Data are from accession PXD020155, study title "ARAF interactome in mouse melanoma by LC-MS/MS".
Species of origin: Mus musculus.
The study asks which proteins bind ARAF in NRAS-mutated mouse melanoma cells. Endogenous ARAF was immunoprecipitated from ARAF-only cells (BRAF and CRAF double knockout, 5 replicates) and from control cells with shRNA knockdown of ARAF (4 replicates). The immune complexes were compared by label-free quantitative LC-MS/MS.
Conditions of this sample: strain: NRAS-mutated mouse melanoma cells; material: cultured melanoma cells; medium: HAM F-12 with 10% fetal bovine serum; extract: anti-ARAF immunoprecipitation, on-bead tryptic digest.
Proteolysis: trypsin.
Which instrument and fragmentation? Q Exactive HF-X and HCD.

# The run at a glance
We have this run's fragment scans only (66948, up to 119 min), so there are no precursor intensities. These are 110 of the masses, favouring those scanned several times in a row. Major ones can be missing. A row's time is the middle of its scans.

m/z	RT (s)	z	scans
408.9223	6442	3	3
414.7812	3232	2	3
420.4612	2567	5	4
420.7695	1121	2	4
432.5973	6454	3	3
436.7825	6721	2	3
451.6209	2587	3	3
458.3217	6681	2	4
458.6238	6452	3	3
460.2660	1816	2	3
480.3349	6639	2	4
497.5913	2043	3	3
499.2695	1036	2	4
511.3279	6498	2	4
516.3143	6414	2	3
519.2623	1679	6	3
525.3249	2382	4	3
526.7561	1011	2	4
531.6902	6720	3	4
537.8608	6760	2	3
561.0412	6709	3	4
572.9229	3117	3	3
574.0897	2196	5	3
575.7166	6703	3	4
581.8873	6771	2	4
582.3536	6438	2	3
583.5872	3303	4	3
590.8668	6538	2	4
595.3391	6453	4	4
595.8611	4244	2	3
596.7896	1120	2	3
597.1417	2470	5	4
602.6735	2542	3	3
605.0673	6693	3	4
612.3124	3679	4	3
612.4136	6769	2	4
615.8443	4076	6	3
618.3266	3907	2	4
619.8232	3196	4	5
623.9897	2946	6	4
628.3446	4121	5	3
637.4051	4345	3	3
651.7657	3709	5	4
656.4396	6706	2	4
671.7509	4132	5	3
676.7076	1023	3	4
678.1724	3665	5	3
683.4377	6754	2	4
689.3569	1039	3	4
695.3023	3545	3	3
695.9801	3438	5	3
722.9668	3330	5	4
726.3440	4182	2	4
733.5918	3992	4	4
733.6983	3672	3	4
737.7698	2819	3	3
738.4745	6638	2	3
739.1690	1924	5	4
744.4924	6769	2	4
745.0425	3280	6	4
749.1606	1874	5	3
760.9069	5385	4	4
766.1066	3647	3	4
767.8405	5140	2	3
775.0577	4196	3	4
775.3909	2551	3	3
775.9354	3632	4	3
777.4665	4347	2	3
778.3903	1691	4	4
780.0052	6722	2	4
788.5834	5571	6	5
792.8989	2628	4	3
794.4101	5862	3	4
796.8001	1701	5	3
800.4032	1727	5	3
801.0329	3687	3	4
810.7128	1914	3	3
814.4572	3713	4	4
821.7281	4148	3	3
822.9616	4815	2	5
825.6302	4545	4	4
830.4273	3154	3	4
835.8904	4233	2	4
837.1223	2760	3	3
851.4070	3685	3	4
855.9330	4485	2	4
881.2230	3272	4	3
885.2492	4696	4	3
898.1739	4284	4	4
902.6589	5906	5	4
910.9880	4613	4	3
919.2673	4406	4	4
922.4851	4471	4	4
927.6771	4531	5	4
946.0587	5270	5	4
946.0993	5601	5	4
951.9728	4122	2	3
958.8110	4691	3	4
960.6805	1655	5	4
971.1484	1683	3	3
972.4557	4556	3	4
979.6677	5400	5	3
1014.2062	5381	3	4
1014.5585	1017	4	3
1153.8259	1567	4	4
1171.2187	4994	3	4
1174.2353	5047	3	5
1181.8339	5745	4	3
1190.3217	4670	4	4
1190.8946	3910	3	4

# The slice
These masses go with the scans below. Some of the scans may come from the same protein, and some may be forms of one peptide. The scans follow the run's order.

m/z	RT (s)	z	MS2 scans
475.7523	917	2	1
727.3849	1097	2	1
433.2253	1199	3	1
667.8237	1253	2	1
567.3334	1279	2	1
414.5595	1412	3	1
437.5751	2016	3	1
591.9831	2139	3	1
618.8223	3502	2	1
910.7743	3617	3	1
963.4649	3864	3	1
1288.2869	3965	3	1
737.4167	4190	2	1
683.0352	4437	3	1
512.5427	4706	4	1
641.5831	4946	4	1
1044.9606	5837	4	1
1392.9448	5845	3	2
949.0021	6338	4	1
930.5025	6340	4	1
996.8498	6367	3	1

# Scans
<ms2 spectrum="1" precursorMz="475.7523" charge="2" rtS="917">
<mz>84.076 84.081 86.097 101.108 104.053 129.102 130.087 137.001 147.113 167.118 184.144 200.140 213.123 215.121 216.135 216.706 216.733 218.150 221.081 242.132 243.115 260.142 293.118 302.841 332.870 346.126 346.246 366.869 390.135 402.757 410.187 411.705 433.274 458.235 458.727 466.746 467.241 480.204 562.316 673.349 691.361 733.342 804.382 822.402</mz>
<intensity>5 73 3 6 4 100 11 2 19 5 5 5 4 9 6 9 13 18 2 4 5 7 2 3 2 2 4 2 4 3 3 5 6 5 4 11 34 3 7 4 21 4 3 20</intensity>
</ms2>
Marked peaks: y1 +K 147.113 | y2 +A 218.150 | y3 +K 346.246 | y4 +S 433.274 | y5 +E 562.316 | y6 +E 691.361 | y7 +M 822.402 | y7++ 411.705 | b2 +KM 260.142 | b6 733.342 | b7 +A 804.382 | y1-H2O 129.102 | y1-NH3 130.087 | y2-H2O 200.140 | y6-H2O 673.349 | b2-H2O 242.132 | b2-NH3 243.115 | a1 101.108 | precursor-H2O++ 466.746 | precursor-NH3++ 467.241 | int. SK 216.135 | int. EES 346.126 | int. MEE 390.135 | immonium K-NH3 84.081 | immonium M 104.053
Putative IDs: {"KMEESKAK": "99%"}
Protein: Heat shock protein HSP 90-beta (Hsp90ab1, P11499)

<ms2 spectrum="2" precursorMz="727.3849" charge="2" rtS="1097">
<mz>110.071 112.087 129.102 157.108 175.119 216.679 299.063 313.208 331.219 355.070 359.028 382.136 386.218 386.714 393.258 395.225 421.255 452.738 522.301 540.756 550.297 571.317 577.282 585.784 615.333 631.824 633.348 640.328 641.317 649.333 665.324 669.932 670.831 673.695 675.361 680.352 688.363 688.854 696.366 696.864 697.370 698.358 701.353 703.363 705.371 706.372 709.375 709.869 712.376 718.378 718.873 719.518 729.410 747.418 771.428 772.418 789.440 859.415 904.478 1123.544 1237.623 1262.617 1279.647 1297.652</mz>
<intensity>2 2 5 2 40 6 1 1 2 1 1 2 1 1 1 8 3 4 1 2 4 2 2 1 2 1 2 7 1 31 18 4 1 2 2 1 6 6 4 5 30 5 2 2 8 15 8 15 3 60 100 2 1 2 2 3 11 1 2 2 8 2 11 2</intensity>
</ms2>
Marked peaks: y1 +R 175.119 | y2 +R 331.219 | y6 789.440 | y6++ 395.225 | y7++ +D 452.738 | y9++ +HE 585.784 | b4 421.255 | b5 +E 550.297 | b6 +D 665.324 | b10 1123.544 | b11 +R 1279.647 | b11++ 640.328 | y1-H2O 157.108 | y2-H2O 313.208 | y6-H2O 771.428 | y6-NH3 772.418 | y6-H2O++ 386.218 | y6-NH3++ 386.714 | b11-NH3 1262.617 | a4 393.258 | a5 522.301 | precursor-H2O++ 718.378 | precursor-NH3++ 718.873 | int. HED 382.136 | immonium H 110.071 | immonium R-NH3 112.087
Putative IDs: {"LGIHEDSTNRRR": "98%"}
Protein: Heat shock protein HSP 90-beta (Hsp90ab1, P11499)

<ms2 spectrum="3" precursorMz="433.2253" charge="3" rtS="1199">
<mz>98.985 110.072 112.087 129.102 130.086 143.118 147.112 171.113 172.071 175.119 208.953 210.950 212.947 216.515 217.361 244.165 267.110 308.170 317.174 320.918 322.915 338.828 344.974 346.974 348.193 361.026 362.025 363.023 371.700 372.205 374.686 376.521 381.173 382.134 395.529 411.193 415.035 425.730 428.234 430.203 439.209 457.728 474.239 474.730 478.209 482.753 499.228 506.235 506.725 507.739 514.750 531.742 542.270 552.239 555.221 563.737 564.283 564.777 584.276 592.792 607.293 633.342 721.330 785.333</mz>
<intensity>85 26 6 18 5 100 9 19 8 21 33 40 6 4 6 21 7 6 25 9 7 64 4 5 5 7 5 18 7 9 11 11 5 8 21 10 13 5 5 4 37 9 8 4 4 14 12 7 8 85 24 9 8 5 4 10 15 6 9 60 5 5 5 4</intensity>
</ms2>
Against scan 2, the neutral mass is about 156.10 Da lighter. The peaks in common include that scan's y1. Shifted by that mass, divided by the ion's charge: that scan's y6 to 633.342 (y5 here), y6++ to 317.174 (y5++ here), y7++ to 374.686 (y6++ here), y9++ to 507.739 (y8++ here).
Marked peaks: y1 +R 175.119 | y5 633.342 | y5++ 317.174 | y6++ +D 374.686 | y7++ +E 439.209 | y8++ +H 507.739 | y8+++ 338.828 | y9++ +I 564.283 | y9+++ 376.521 | y10++ +G 592.792 | y10+++ 395.529 | b2 +LG 171.113 | y3-NH3 428.234 | y5-H2O++ 308.170 | y7-H2O++ 430.203 | y8-NH3++ 499.228 | y10-NH3++ 584.276 | a2 143.118 | int. HE 267.110 | int. HED 382.134 | immonium H 110.072 | immonium R-NH3 112.087
Putative IDs: {"LGIHEDSTNRR": "99%"}
Protein: Heat shock protein HSP 90-beta (Hsp90ab1, P11499)

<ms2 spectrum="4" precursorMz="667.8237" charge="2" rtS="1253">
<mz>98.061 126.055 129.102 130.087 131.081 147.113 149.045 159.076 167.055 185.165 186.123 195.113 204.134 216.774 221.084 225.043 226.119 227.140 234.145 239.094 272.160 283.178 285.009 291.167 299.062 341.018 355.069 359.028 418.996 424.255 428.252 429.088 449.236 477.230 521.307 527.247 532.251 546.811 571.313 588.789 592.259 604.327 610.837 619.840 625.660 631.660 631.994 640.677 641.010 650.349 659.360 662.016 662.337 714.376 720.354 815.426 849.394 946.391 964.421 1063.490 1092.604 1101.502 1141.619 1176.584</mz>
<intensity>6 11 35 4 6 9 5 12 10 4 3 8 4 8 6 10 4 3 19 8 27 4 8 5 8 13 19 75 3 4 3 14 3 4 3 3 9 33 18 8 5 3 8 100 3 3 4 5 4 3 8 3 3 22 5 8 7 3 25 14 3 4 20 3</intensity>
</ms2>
Marked peaks: y1 +K 147.113 | y2 +S 234.145 | y4 +QD 477.230 | y5 +D 592.259 | y6 +K 720.354 | y7 +E 849.394 | y8 +D 964.421 | y9 +V 1063.490 | y9++ 532.251 | y10++ +L 588.789 | b2 +SA 159.076 | b3 +L 272.160 | b10 1101.502 | y1-H2O 129.102 | y1-NH3 130.087 | a2 131.081
Putative IDs: {"SALVDEKDQDSK": "99%"}
Protein: Glutaredoxin-related protein 5, mitochondrial (Glrx5, Q80Y14)

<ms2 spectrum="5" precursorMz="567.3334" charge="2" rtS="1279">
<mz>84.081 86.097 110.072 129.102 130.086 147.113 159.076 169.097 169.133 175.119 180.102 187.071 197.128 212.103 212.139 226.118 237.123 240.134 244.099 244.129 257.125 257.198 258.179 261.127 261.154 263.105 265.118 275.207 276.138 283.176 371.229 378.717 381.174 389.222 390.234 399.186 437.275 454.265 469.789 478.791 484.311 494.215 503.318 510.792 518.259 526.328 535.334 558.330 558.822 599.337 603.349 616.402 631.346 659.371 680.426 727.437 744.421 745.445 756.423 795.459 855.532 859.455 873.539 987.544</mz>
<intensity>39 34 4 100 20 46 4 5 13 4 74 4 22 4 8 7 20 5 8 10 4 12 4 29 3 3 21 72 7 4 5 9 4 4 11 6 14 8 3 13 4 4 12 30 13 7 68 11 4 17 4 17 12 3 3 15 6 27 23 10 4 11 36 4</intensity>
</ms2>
Marked peaks: y1 +K 147.113 | y2 +K 275.207 | y3 +D 390.234 | y4 +L 503.318 | y5 +I 616.402 | y6 +E 745.445 | y7 +K 873.539 | y7++ 437.275 | y8++ +M[+15.9949] 510.792 | b2 +LM[+15.9949] 261.127 | b3 +K 389.222 | b4 +E 518.259 | b5 +I 631.346 | b7 +LD 859.455 | b8 +K 987.544 | y1-H2O 129.102 | y1-NH3 130.086 | y2-H2O 257.198 | y2-NH3 258.179 | y6-H2O 727.437 | y7-H2O 855.532 | y8-CH4SO++ 478.791 | b2-CH4SO 197.128 | b4-CH4SO 454.265 | b7-CH4SO 795.459 | a5 603.349 | precursor-CH4SO++ 535.334 | precursor-H2O++ 558.330 | precursor-NH3++ 558.822 | int. DK 244.129 | int. M[+15.9949]K 276.138 | int. KEI 371.229 | int. KEIL 484.311 | immonium K-NH3 84.081 | immonium L/I 86.097
Putative IDs: {"LM[+15.9949]KEILDKK": "99%"}
Protein: Heat shock protein HSP 90-beta (Hsp90ab1, P11499)

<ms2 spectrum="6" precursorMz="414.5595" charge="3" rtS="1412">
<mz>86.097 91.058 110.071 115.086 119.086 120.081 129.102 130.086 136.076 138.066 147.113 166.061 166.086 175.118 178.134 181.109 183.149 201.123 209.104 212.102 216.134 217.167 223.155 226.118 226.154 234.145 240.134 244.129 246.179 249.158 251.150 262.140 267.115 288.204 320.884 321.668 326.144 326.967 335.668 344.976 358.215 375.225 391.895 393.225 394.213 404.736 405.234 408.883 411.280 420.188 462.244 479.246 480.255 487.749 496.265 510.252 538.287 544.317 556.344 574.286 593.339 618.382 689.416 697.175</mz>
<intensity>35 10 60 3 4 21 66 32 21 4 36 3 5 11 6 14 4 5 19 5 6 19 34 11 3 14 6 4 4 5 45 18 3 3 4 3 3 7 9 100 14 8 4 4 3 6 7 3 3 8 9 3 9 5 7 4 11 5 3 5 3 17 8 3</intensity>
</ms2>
Marked peaks: y1 +K 147.113 | y2 +D 262.140 | y3 +I 375.225 | y4 +Y 538.287 | y8++ 496.265 | b2 +HL 251.150 | b4 +PN 462.244 | y1-H2O 129.102 | y1-NH3 130.086 | y2-H2O 244.129 | y8-NH3++ 487.749 | a2 223.155 | precursor-NH3+++ 408.883 | int. PN 212.102 | int. PNN 326.144 | immonium L/I 86.097 | immonium H 110.071 | immonium Y 136.076
Putative IDs: {"HLPNNKYIDK": "99%"}
Protein: Arginine--tRNA ligase, cytoplasmic (Rars1, Q9D0I9)
Probably mixed in: HAALSLSK, 2+, precursor 413.74. Ions: b2 209.104 | y2 234.145 | b4 393.225 | b5 480.255 | b6 593.339 | y6 618.382 | y7 689.416

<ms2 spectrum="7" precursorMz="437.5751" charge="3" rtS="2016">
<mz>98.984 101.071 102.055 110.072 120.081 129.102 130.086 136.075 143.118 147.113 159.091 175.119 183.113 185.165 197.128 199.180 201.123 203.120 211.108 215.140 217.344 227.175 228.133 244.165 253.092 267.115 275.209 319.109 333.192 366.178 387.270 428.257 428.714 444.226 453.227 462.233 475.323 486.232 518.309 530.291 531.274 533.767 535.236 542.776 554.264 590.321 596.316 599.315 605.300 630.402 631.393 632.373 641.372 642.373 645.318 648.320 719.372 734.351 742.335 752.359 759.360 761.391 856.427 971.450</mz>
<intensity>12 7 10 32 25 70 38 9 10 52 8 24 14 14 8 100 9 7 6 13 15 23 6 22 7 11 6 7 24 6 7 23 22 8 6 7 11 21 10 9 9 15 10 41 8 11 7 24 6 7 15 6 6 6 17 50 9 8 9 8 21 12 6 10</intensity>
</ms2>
Marked peaks: y1 +K 147.113 | y2 +W 333.192 | y3 +E 462.233 | y4 +K 590.321 | y5 +E 719.372 | y6 +H 856.427 | y6++ 428.714 | y7 +D 971.450 | y7++ 486.232 | y8++ +L 542.776 | y9++ +I 599.315 | b2 +II 227.175 | y1-H2O 129.102 | y1-NH3 130.086 | y3-H2O 444.226 | y8-H2O++ 533.767 | a2 199.180 | int. DH 253.092 | int. LDH 366.178 | immonium E 102.055 | immonium H 110.072 | immonium W 159.091
Putative IDs: {"IILDHEKEWK": "99%"}
Protein: Arginine--tRNA ligase, cytoplasmic (Rars1, Q9D0I9)

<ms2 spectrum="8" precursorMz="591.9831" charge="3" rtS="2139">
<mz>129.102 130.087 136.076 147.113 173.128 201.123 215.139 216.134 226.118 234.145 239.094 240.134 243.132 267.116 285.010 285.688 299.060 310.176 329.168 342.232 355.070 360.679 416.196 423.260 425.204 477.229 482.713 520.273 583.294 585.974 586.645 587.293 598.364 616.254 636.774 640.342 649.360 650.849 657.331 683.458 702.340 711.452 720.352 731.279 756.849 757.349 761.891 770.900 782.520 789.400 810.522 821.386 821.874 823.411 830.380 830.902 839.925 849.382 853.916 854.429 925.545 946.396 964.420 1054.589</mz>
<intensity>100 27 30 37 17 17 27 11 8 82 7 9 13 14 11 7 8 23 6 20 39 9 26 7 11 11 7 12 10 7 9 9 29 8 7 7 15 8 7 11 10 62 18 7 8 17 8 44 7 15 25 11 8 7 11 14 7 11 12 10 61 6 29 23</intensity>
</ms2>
Compared with scan 4, the neutral mass is about 439.29 Da heavier. Shared peaks include scan 4's y1, y2, y4, y6 and y8. Shifted by that mass: that scan's b2 to 598.364 (b6 here), b3 to 711.452 (b7 here).
Marked peaks: y1 +K 147.113 | y2 +S 234.145 | y4 +QD 477.229 | y6 +KD 720.352 | y6++ 360.679 | y7++ +E 425.204 | y8 +D 964.420 | y8++ 482.713 | b6 598.364 | b7 +L 711.452 | b8 +V 810.522 | b9 +D 925.545 | b10 +E 1054.589 | b12++ +KD 649.360 | b14++ +QD 770.900 | y1-H2O 129.102 | y1-NH3 130.087 | y2-H2O 216.134 | y6-H2O 702.340 | y7-H2O++ 416.196 | b14-H2O++ 761.891 | a7 683.458 | a8 782.520 | precursor-H2O+++ 585.974
Putative IDs: {"LGIRSALVDEKDQDSK": "99%"}
Protein: Glutaredoxin-related protein 5, mitochondrial (Glrx5, Q80Y14)

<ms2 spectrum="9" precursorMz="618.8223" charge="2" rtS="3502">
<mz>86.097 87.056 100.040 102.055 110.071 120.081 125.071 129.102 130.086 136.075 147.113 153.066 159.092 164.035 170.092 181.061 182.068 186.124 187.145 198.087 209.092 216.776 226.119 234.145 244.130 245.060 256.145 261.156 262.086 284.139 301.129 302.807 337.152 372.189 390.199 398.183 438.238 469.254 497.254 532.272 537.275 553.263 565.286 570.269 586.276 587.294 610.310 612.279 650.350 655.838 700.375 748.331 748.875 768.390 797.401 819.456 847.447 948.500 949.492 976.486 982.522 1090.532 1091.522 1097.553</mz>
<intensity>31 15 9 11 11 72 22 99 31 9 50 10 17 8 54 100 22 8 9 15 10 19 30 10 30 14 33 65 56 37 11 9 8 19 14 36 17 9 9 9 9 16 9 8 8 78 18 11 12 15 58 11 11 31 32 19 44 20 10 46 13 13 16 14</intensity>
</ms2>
Marked peaks: y1 +K 147.113 | y2 +N 261.156 | y3 +E 390.199 | y5 +LF 650.350 | b5 587.294 | b6 +L 700.375 | b7 +F 847.447 | b8 +E 976.486 | b9 +N 1090.532 | y1-H2O 129.102 | y1-NH3 130.086 | y2-NH3 244.130 | y3-H2O 372.189 | b5-NH3 570.269 | a7 819.456 | a8 948.500 | precursor-NH3++ 610.310 | immonium L/I 86.097 | immonium N 87.056 | immonium E 102.055 | immonium F 120.081
Putative IDs: {"RAPFDLFENK": "99%"}
Protein: Heat shock protein HSP 90-beta (Hsp90ab1, P11499)
Probably mixed in: NM[+15.9949]PWNVDTLSKDGFSK, 3+, precursor 618.96. Ions: y2 234.145 | b2 262.086 | y4 438.238 | y5 553.263 | y7 768.390 | y9 982.522 | y10 1097.553

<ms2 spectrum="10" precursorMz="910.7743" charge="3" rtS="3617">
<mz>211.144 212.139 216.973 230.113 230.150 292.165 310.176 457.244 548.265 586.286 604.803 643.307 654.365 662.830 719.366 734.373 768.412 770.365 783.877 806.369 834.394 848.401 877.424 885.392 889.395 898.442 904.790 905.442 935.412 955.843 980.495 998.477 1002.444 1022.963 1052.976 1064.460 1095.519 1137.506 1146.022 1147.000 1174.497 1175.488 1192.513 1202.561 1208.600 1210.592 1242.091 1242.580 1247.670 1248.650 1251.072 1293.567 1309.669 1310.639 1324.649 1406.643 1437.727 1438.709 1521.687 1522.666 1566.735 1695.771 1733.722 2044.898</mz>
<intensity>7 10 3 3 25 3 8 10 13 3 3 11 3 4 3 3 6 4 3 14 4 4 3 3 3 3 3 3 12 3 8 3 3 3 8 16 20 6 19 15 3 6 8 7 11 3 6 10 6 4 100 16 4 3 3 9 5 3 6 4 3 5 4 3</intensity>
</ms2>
Marked peaks: y2 +YK 310.176 | y3 +F 457.244 | y4 +E 586.286 | y5 +G 643.307 | y6 +Y 806.369 | y7 +E 935.412 | y8 +E 1064.460 | y9 +Q 1192.513 | y10 +T 1293.567 | y11 +I 1406.643 | y12 +D 1521.687 | y14 +PD 1733.722 | y16++ +RN 1002.444 | y17++ +T 1052.976 | y18++ +W 1146.022 | y19++ +I 1202.561 | y20++ +P 1251.072 | y20+++ 834.394 | b2 +TK 230.150 | b11 1324.649 | b11++ 662.830 | b12 +I 1437.727 | b12++ 719.366 | b15++ +TQE 898.442 | y2-H2O 292.165 | y9-H2O 1174.497 | y9-NH3 1175.488 | y18-NH3++ 1137.506 | y20-H2O++ 1242.091 | y20-NH3++ 1242.580 | b2-H2O 212.139 | int. PI 211.144 | int. TQ 230.113 | int. PIWTRN 768.412
Putative IDs: {"TKPIWTRNPDDITQEEYGEFYK": "99%"}
Protein: Heat shock protein HSP 90-beta (Hsp90ab1, P11499)

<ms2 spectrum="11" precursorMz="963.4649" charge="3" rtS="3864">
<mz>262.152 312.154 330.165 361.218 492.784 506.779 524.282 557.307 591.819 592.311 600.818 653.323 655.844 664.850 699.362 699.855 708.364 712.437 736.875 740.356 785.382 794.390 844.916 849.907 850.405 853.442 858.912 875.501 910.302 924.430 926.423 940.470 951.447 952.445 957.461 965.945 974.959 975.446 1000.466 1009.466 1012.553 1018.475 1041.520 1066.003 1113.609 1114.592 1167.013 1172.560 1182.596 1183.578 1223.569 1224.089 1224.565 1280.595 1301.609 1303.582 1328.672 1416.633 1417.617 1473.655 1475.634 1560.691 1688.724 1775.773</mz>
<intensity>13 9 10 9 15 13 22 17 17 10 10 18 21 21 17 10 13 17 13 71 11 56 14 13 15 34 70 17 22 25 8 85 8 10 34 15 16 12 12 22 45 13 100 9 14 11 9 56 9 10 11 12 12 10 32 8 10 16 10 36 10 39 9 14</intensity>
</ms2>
Marked peaks: y2 +SR 262.152 | y3 +V 361.218 | y4 +Y 524.282 | y5 +E 653.323 | y6 +S 740.356 | y7 +L 853.442 | y8 +S 940.470 | y9 +T 1041.520 | y10 +M 1172.560 | y11 +E 1301.609 | y12 +D 1416.633 | y13 +G 1473.655 | y14 +S 1560.691 | y15 +Q 1688.724 | y16 +S 1775.773 | y20++ 1167.013 | y21++ +L 1223.569 | b3 +LSE 330.165 | b6 +LLR 712.437 | b7 +Y 875.501 | b8 +H 1012.553 | b8++ 506.779 | b9 +T 1113.609 | b9++ 557.307 | b10++ +S 600.818 | b11 +Q 1328.672 | b11++ 664.850 | b12++ +S 708.364 | b13++ +G 736.875 | b14++ +D 794.390 | b15++ +E 858.912 | b16++ +M 924.430 | b17++ +T 974.959 | b18++ +S 1018.475 | b3-H2O 312.154 | b10-H2O++ 591.819 | b10-NH3++ 592.311 | b11-H2O++ 655.844 | b12-H2O++ 699.362 | b12-NH3++ 699.855 | b14-H2O++ 785.382 | b15-H2O++ 849.907 | b15-NH3++ 850.405 | b17-H2O++ 965.945 | b18-H2O++ 1009.466 | b19-H2O++ 1066.003 | precursor-H2O+++ 957.461
Putative IDs: {"LSELLRYHTSQSGDEMTSLSEYVSR": "99%"}
Protein: Heat shock protein HSP 90-beta (Hsp90ab1, P11499)

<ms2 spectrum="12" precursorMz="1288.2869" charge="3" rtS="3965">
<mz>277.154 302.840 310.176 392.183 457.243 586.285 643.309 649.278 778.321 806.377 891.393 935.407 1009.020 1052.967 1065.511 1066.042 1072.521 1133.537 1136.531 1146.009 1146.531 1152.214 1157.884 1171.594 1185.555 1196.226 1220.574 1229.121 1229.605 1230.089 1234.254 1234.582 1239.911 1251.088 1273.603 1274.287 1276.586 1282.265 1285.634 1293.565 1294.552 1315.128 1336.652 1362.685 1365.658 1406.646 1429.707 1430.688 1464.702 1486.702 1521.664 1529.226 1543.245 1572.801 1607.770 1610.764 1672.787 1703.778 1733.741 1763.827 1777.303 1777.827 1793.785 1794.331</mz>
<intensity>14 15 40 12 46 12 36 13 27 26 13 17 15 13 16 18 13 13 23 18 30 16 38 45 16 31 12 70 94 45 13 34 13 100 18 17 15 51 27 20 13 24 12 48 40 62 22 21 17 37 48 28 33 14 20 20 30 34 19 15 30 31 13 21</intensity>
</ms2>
Relative to scan 10, the neutral mass is about 1132.54 Da heavier. Shared peaks include that scan's y7, y10, y11, y12, y14, y17++, y18++ and y20++. Shifted by that mass, divided by the ion's charge: that scan's b2 to 1362.685 (b11 here), b11++ to 1229.121 (b20++ here), b12++ to 1285.634 (b21++ here), b15++ to 1464.702 (b24++ here).
Marked peaks: y2 +YK 310.176 | y3 +F 457.243 | y4 +E 586.285 | y5 +G 643.309 | y6 +Y 806.377 | y7 +E 935.407 | y10 +TQE 1293.565 | y11 +I 1406.646 | y12 +D 1521.664 | y14 +PD 1733.741 | y17++ +TRN 1052.967 | y18++ +W 1146.009 | y20++ +PI 1251.088 | y21++ +K 1315.128 | y22++ +T 1365.658 | y23++ +K 1429.707 | y24++ +N 1486.702 | y25++ +L 1543.245 | y26++ +E 1607.770 | y28+++ +QE 1157.884 | y29+++ +D 1196.226 | b2 +YI 277.154 | b3 +D 392.183 | b5 +QE 649.278 | b6 +E 778.321 | b7 +L 891.393 | b9 +NK 1133.537 | b10 +T 1234.582 | b11 +K 1362.685 | b13 +PI 1572.801 | b19++ 1171.594 | b20++ +D 1229.121 | b21++ +I 1285.634 | b24++ +TQE 1464.702 | b25++ +E 1529.226 | b26++ +Y 1610.764 | b28++ +GE 1703.778 | b29++ +F 1777.303 | b20-NH3++ 1220.574 | precursor-H2O+++ 1282.265
Putative IDs: {"YIDQEELNKTKPIWTRNPDDITQEEYGEFYK": "99%"}
Protein: Heat shock protein HSP 90-beta (Hsp90ab1, P11499)

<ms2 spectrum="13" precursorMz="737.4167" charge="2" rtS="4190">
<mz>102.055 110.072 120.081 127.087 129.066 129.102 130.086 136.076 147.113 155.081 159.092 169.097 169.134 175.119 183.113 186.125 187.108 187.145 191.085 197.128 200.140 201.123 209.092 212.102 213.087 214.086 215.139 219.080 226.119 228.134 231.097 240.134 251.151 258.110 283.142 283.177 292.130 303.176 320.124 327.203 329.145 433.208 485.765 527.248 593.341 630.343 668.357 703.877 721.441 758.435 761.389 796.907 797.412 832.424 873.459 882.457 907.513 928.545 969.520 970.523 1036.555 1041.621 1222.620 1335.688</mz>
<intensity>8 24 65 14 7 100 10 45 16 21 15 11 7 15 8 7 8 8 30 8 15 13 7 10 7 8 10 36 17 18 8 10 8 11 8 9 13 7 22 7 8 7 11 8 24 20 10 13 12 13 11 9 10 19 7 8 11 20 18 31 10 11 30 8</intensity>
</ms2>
Marked peaks: y5 630.343 | y6 +K 758.435 | y8 +GI 928.545 | y9 +L 1041.621 | b3 +GFD 320.124 | b4 +I 433.208 | a3 292.130 | immonium F 120.081
Putative IDs: {"GFDILGIKPVQRM": "90%"}
Protein: Arginine--tRNA ligase, cytoplasmic (Rars1, Q9D0I9)
Probably mixed in: M[+15.9949]ATEVAADALGEEWKGYVVR, 3+, precursor 737.70. Ions: y1 175.119 | b2 219.080 | y5 593.341 | y6 721.441 | y7 907.513 | y8 1036.555 | y10 1222.620

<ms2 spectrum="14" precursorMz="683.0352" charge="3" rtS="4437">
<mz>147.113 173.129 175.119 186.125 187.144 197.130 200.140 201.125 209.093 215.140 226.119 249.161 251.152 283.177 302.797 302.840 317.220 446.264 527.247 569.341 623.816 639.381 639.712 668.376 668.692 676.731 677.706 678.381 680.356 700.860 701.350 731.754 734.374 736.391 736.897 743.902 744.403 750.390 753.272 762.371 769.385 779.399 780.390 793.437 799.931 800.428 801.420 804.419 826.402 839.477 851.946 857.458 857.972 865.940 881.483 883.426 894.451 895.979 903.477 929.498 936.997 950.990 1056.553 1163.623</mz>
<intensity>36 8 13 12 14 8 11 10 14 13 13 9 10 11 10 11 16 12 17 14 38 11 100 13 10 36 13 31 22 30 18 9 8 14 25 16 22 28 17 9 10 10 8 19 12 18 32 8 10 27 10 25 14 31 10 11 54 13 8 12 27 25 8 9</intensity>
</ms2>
Marked peaks: y1 +K 147.113 | y3 +GL 317.220 | y4 +E 446.264 | b11++ 623.816 | b12++ +L 680.356 | b13++ +L 736.897 | b14++ +E 801.420 | b15++ +E 865.940 | b16++ +G 894.451 | b17++ +L 950.990
Putative IDs: {"TRSGETVRLMDLLEEGLK": "90%"}
Protein: Arginine--tRNA ligase, cytoplasmic (Rars1, Q9D0I9)

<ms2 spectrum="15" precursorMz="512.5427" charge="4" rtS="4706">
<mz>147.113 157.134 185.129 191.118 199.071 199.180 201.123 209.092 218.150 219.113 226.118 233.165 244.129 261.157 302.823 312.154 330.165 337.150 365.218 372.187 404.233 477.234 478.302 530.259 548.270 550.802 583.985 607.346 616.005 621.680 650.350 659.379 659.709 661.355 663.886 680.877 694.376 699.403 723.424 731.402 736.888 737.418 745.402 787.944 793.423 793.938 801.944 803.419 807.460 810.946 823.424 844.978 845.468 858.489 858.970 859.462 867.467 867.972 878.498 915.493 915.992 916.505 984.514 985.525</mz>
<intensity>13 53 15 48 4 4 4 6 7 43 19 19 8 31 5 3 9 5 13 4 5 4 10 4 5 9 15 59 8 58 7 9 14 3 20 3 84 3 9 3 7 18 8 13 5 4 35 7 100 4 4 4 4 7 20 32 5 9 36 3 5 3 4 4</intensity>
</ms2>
Relative to scan 9, this peptide measures about 810.51 Da heavier. Shared peaks include scan 9's y1, y2 and y5.
Marked peaks: y1 +K 147.113 | y2 +N 261.157 | y5 +LFE 650.350 | y12++ 745.402 | y13++ +I 801.944 | y14+++ +F 583.985 | y15+++ +L 621.680 | y16+++ +L 659.379 | b2 +AL 185.129 | b12++ 699.403 | y2-NH3 244.129 | y3-H2O 372.187 | y12-NH3++ 736.888 | y13-NH3++ 793.423 | a2 157.134 | y16+++ 13C 659.709
Putative IDs: {"ALLFIPRRAPFDLFENK": "99%"}
Protein: Heat shock protein HSP 90-beta (Hsp90ab1, P11499)
Probably mixed in: FAISELFAK, 2+, precursor 513.29. Ions: y2 218.150 | b2 219.113 | y3 365.218 | y4 478.302 | b5 548.270 | y5 607.346 | b6 661.355 | y6 694.376 | y7 807.460 | y8 878.498

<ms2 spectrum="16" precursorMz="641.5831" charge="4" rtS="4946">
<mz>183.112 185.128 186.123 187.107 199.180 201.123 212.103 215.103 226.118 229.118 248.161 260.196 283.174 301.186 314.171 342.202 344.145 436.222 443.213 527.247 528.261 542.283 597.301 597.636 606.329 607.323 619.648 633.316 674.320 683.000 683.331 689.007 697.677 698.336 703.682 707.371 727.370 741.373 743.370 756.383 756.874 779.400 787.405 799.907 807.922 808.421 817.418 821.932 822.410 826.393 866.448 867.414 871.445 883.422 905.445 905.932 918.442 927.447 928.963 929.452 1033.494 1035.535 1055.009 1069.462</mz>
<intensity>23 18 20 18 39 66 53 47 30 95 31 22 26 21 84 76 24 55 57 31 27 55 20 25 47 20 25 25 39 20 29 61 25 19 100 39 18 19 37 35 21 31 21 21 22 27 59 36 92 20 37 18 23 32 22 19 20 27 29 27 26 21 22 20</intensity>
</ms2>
Marked peaks: y2 +TK 248.161 | y4 +GM 436.222 | y6 +GI 606.329 | y7 +T 707.371 | y8 +D 822.410 | y17+++ 633.316 | y19++ +PN 1055.009 | y19+++ 703.682 | y20+++ +I 741.373 | y22+++ +DI 817.418 | b2 +ID 229.118 | b3 +I 342.202 | b14++ 821.932 | b15++ +V 871.445 | b16++ +D 928.963 | b13-H2O++ 756.383 | b13-NH3++ 756.874 | a2 201.123
Putative IDs: {"IDIIPNPQERTLTLVDTGIGMTK plus a calcium ion in place of two protons (+37.947 Da), site not determined": "90%"}
Protein: Heat shock protein HSP 90-beta (Hsp90ab1, P11499)

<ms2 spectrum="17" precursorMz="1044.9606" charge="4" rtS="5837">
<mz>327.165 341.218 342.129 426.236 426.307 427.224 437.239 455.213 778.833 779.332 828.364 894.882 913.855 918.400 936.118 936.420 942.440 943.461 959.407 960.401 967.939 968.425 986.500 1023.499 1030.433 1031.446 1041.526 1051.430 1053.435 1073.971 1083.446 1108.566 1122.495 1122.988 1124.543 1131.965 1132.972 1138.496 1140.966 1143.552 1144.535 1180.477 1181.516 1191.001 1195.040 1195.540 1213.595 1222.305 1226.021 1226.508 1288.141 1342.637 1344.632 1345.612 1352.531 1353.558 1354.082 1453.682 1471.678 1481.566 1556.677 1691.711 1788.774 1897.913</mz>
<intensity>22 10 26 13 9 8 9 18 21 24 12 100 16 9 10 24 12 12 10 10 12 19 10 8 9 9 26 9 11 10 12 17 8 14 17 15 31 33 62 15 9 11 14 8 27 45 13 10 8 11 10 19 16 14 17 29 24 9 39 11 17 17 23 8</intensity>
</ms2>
Marked peaks: y8 936.420 | y9 +D 1051.430 | y10 +E 1180.477 | y12 +GD 1352.531 | y13 +E 1481.566 | y15 +PL 1691.711 | y16 +P 1788.774 | y16++ 894.882 | y20++ 1140.966 | y22++ +AV 1226.021 | y25++ +PSA 1353.558 | b4 341.218 | b9 942.440 | b10 +V 1041.526 | b12 +TA 1213.595 | b13 +E 1342.637 | b14 +E 1471.678 | y8-H2O 918.400 | y19-H2O++ 1083.446 | y20-H2O++ 1131.965 | b10-H2O 1023.499 | b11-H2O 1124.543 | b14-H2O 1453.682 | int. PSAA 327.165 | int. PSAAV 426.236 | int. PPLE 437.239
Putative IDs: {"LGLGIDEDEVTAEEPSAAVPDEIPPLEGDEDASRMEEVD, carrying a potassium ion in place of a proton (+37.956 Da) at an undetermined site": "40%"}
Protein: Heat shock protein HSP 90-beta (Hsp90ab1, P11499), if the peptide is right

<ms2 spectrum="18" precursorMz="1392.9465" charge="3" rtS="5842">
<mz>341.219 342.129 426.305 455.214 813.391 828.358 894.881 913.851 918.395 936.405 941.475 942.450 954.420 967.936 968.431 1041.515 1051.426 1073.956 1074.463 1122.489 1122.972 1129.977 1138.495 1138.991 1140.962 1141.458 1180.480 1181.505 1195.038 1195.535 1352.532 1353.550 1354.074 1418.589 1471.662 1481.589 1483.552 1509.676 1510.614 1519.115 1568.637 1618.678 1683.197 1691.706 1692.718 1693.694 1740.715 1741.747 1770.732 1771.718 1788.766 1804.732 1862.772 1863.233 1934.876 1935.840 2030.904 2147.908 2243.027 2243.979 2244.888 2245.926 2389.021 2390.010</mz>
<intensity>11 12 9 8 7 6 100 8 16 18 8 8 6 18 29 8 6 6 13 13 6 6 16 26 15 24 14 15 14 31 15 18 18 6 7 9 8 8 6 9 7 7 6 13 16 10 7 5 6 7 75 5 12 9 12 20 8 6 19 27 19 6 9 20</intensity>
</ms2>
Marked peaks: y8 936.405 | y9 +D 1051.426 | y10 +E 1180.480 | y12 +GD 1352.532 | y13 +E 1481.589 | y15 +PL 1691.706 | y16 +P 1788.766 | y16++ 894.881 | y18 +EI 2030.904 | y29++ 1568.637 | y33++ 1804.732 | b4 341.219 | b8 813.391 | b9 +E 942.450 | b10 +V 1041.515 | b16 1693.694 | b19 +AAV 1934.876 | y8-H2O 918.395 | y16-H2O 1770.732 | y16-NH3 1771.718 | int. PDE 342.129 | int. PDEI 455.214 | y15 13C 1692.718
Putative IDs: {"LGLGIDEDEVTAEEPSAAVPDEIPPLEGDEDASRMEEVD, carrying a potassium ion in place of a proton (+37.956 Da) at an undetermined site": "40%"}
Protein: Heat shock protein HSP 90-beta (Hsp90ab1, P11499), if the peptide is right

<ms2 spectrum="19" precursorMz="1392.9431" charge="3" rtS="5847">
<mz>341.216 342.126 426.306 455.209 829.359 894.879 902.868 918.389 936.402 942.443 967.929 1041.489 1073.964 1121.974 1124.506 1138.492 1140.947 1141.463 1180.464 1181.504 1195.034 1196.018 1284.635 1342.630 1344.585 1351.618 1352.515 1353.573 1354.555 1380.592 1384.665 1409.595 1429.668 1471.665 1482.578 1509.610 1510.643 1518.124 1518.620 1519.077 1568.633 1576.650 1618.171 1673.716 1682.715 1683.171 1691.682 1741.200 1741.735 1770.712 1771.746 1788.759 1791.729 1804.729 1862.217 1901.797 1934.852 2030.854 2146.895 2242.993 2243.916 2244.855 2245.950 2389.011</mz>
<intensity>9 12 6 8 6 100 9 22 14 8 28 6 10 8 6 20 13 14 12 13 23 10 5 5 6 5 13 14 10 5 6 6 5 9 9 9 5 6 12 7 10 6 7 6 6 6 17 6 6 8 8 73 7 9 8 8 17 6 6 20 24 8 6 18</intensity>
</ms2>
Marked peaks: no ion series assigned
Putative IDs: none found

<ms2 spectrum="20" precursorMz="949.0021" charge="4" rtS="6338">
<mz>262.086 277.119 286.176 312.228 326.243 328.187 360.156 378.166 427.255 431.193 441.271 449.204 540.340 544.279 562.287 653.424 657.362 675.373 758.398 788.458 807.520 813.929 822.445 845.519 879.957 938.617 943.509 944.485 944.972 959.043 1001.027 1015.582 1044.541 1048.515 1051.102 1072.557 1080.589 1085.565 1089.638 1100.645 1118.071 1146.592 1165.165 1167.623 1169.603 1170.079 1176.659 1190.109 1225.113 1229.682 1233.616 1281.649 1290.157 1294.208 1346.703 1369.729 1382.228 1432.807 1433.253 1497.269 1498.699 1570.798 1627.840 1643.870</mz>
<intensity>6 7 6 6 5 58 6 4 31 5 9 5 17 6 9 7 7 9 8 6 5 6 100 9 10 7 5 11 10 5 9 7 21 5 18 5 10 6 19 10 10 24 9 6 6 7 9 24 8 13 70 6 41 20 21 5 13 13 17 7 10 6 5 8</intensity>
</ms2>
Marked peaks: y13 1643.870 | y13++ 822.445 | y14++ +D 879.957 | y15++ +E 944.485 | y16++ +L 1001.027 | y17++ +S 1044.541 | y18++ +F 1118.071 | y19++ +G 1146.592 | y20++ +S 1190.109 | y21++ +S 1233.616 | y22++ +L 1290.157 | y23++ +L 1346.703 | y24++ +A 1382.228 | y26++ +ET 1497.269 | y27++ +F 1570.798 | b3 +DLV 328.187 | b4 +V 427.255 | b5 +L 540.340 | b6 +L 653.424 | y13-NH3++ 813.929 | y21-NH3++ 1225.113 | y22-NH3++ 1281.649 | int. FE 277.119 | int. TAL 286.176 | int. LVV 312.228 | int. VLL 326.243 | int. FET-H2O 360.156 | int. FET 378.166 | int. FETA 449.204
Putative IDs: {"DLVVLLFETALLSSGFSLEDPQTHSNRIYRMIK": "99%"}
Protein: Heat shock protein HSP 90-beta (Hsp90ab1, P11499)

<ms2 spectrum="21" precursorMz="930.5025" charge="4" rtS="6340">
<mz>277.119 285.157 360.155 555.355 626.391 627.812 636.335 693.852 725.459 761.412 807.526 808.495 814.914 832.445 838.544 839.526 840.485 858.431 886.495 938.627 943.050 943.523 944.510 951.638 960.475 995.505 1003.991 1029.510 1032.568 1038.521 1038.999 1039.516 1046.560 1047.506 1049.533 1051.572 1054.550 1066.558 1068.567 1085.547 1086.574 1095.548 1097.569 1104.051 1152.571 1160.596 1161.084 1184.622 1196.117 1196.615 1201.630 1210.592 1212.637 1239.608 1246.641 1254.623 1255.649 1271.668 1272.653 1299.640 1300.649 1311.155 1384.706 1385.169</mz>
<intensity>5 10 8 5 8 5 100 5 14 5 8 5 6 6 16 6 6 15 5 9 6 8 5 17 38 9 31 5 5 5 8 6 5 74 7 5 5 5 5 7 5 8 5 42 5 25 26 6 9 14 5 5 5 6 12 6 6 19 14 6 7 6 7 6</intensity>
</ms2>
Marked peaks: y8 1046.560 | y10 +PQ 1271.668 | y10++ 636.335 | y11++ +D 693.852 | y13++ +LE 814.914 | y14++ +S 858.431 | y16++ +GF 960.475 | y17++ +S 1003.991 | y18++ +S 1047.506 | y19++ +L 1104.051 | y20++ +L 1160.596 | y21++ +A 1196.117 | y22++ +T 1246.641 | y23++ +E 1311.155 | y24++ +F 1384.706 | b6 626.391 | b7 +V 725.459 | b8 +L 838.544 | b9 +L 951.638 | y18-NH3++ 1038.999 | y19-NH3++ 1095.548 | int. FE 277.119 | y21++ 13C 1196.615
Putative IDs: {"AVKDLVVLLFETALLSSGFSLEDPQTHSNRIYR": "99%"}
Protein: Heat shock protein HSP 90-beta (Hsp90ab1, P11499)

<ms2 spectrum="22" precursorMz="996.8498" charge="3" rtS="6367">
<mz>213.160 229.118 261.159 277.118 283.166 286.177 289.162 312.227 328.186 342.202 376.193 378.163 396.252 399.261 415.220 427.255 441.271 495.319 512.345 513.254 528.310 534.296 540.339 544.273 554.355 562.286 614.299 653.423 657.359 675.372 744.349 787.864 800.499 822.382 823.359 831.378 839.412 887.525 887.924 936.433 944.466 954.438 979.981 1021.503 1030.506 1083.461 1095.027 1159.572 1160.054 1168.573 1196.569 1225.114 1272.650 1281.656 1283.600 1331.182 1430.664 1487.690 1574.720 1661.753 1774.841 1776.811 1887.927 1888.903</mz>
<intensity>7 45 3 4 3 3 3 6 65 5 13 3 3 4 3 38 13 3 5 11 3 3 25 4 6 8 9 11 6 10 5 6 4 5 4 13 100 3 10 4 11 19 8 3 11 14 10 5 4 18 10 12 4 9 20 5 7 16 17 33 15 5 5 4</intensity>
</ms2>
Compared with scan 20, the neutral mass is about 804.45 Da lighter. The peaks in common include that scan's b3, b4, b5 and b6. Shifted by that mass, divided by the ion's charge: that scan's y13 to 839.412 (y7 here), y19++ to 744.349 (y13++ here), y21++ to 831.378 (y15++ here), y22++ to 887.924 (y16++ here), y23++ to 944.466 (y17++ here).
Marked peaks: y2 +NR 289.162 | y3 +S 376.193 | y4 +H 513.254 | y5 +T 614.299 | y7 +PQ 839.412 | y8 +D 954.438 | y10 +LE 1196.569 | y11 +S 1283.600 | y12 +F 1430.664 | y13 +G 1487.690 | y13++ 744.349 | y14 +S 1574.720 | y14++ 787.864 | y15 +S 1661.753 | y15++ 831.378 | y16 +L 1774.841 | y16++ 887.924 | y17 +L 1887.927 | y17++ 944.466 | y18++ +A 979.981 | y19++ +T 1030.506 | y20++ +E 1095.027 | y21++ +F 1168.573 | y22++ +L 1225.114 | y23++ +L 1281.656 | y24++ +V 1331.182 | b2 +DL 229.118 | b3 +V 328.186 | b4 +V 427.255 | b5 +L 540.339 | b6 +L 653.423 | b7 +F 800.499 | y7-NH3 822.382 | y8-H2O 936.433 | y19-H2O++ 1021.503 | y21-NH3++ 1160.054 | y23-H2O++ 1272.650 | a4 399.261 | a5 512.345 | int. LV 213.160 | int. LF 261.159 | int. FE 277.118 | int. TAL 286.177 | int. LVV 312.227 | int. ETAL 415.220
Putative IDs: {"DLVVLLFETALLSSGFSLEDPQTHSNR": "99%"}
Protein: Heat shock protein HSP 90-beta (Hsp90ab1, P11499)

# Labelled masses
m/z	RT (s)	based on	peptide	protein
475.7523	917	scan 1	KMEESKAK	Hsp90ab1
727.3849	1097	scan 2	LGIHEDSTNRRR	Hsp90ab1
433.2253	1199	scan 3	LGIHEDSTNRR	Hsp90ab1
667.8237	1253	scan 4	SALVDEKDQDSK	Glrx5
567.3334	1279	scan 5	LM[+15.9949]KEILDKK	Hsp90ab1
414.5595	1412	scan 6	HLPNNKYIDK	Rars1
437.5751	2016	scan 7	IILDHEKEWK	Rars1
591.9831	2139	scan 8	LGIRSALVDEKDQDSK	Glrx5
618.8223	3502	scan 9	RAPFDLFENK	Hsp90ab1
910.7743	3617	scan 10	TKPIWTRNPDDITQEEYGEFYK	Hsp90ab1
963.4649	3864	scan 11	LSELLRYHTSQSGDEMTSLSEYVSR	Hsp90ab1
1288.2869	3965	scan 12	YIDQEELNKTKPIWTRNPDDITQEEYGEFYK	Hsp90ab1
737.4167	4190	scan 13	GFDILGIKPVQRM	Rars1
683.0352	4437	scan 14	TRSGETVRLMDLLEEGLK	Rars1
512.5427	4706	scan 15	ALLFIPRRAPFDLFENK	Hsp90ab1
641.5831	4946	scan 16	IDIIPNPQERTLTLVDTGIGMTK, carrying a calcium ion in place of two protons (+37.947 Da) at an undetermined site	Hsp90ab1
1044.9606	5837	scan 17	LGLGIDEDEVTAEEPSAAVPDEIPPLEGDEDASRMEEVD, carrying a potassium ion in place of a proton (+37.956 Da) at an undetermined site (only a guess)	Hsp90ab1, if the peptide is right
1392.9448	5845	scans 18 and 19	LGLGIDEDEVTAEEPSAAVPDEIPPLEGDEDASRMEEVD + a potassium ion in place of a proton (+37.956 Da) (site open) (only a guess)	Hsp90ab1, if the peptide is right
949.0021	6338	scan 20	DLVVLLFETALLSSGFSLEDPQTHSNRIYRMIK	Hsp90ab1
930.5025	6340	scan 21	AVKDLVVLLFETALLSSGFSLEDPQTHSNRIYR	Hsp90ab1
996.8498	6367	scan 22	DLVVLLFETALLSSGFSLEDPQTHSNR	Hsp90ab1

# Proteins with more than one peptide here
- Scans 1, 2, 3, 5, 9, 10, 11, 12, 15, 16, 20, 21 and 22: 13 peptides of Heat shock protein HSP 90-beta (Hsp90ab1, P11499). These scans cover residues 73-95, 276-306, 331-347, 439-475, 552-559, 566-574 and 650-685 of its 724 residues. Scans 17 and 18 may belong here too.
- Scans 4 and 8: 2 peptides of Glutaredoxin-related protein 5, mitochondrial (Glrx5, Q80Y14). These scans cover residues 137-152 of its 152 residues.
- Scans 6, 7, 13 and 14: 4 peptides of Arginine--tRNA ligase, cytoplasmic (Rars1, Q9D0I9). These scans cover residues 144-153, 454-471, 564-573 and 648-660 of its 660 residues.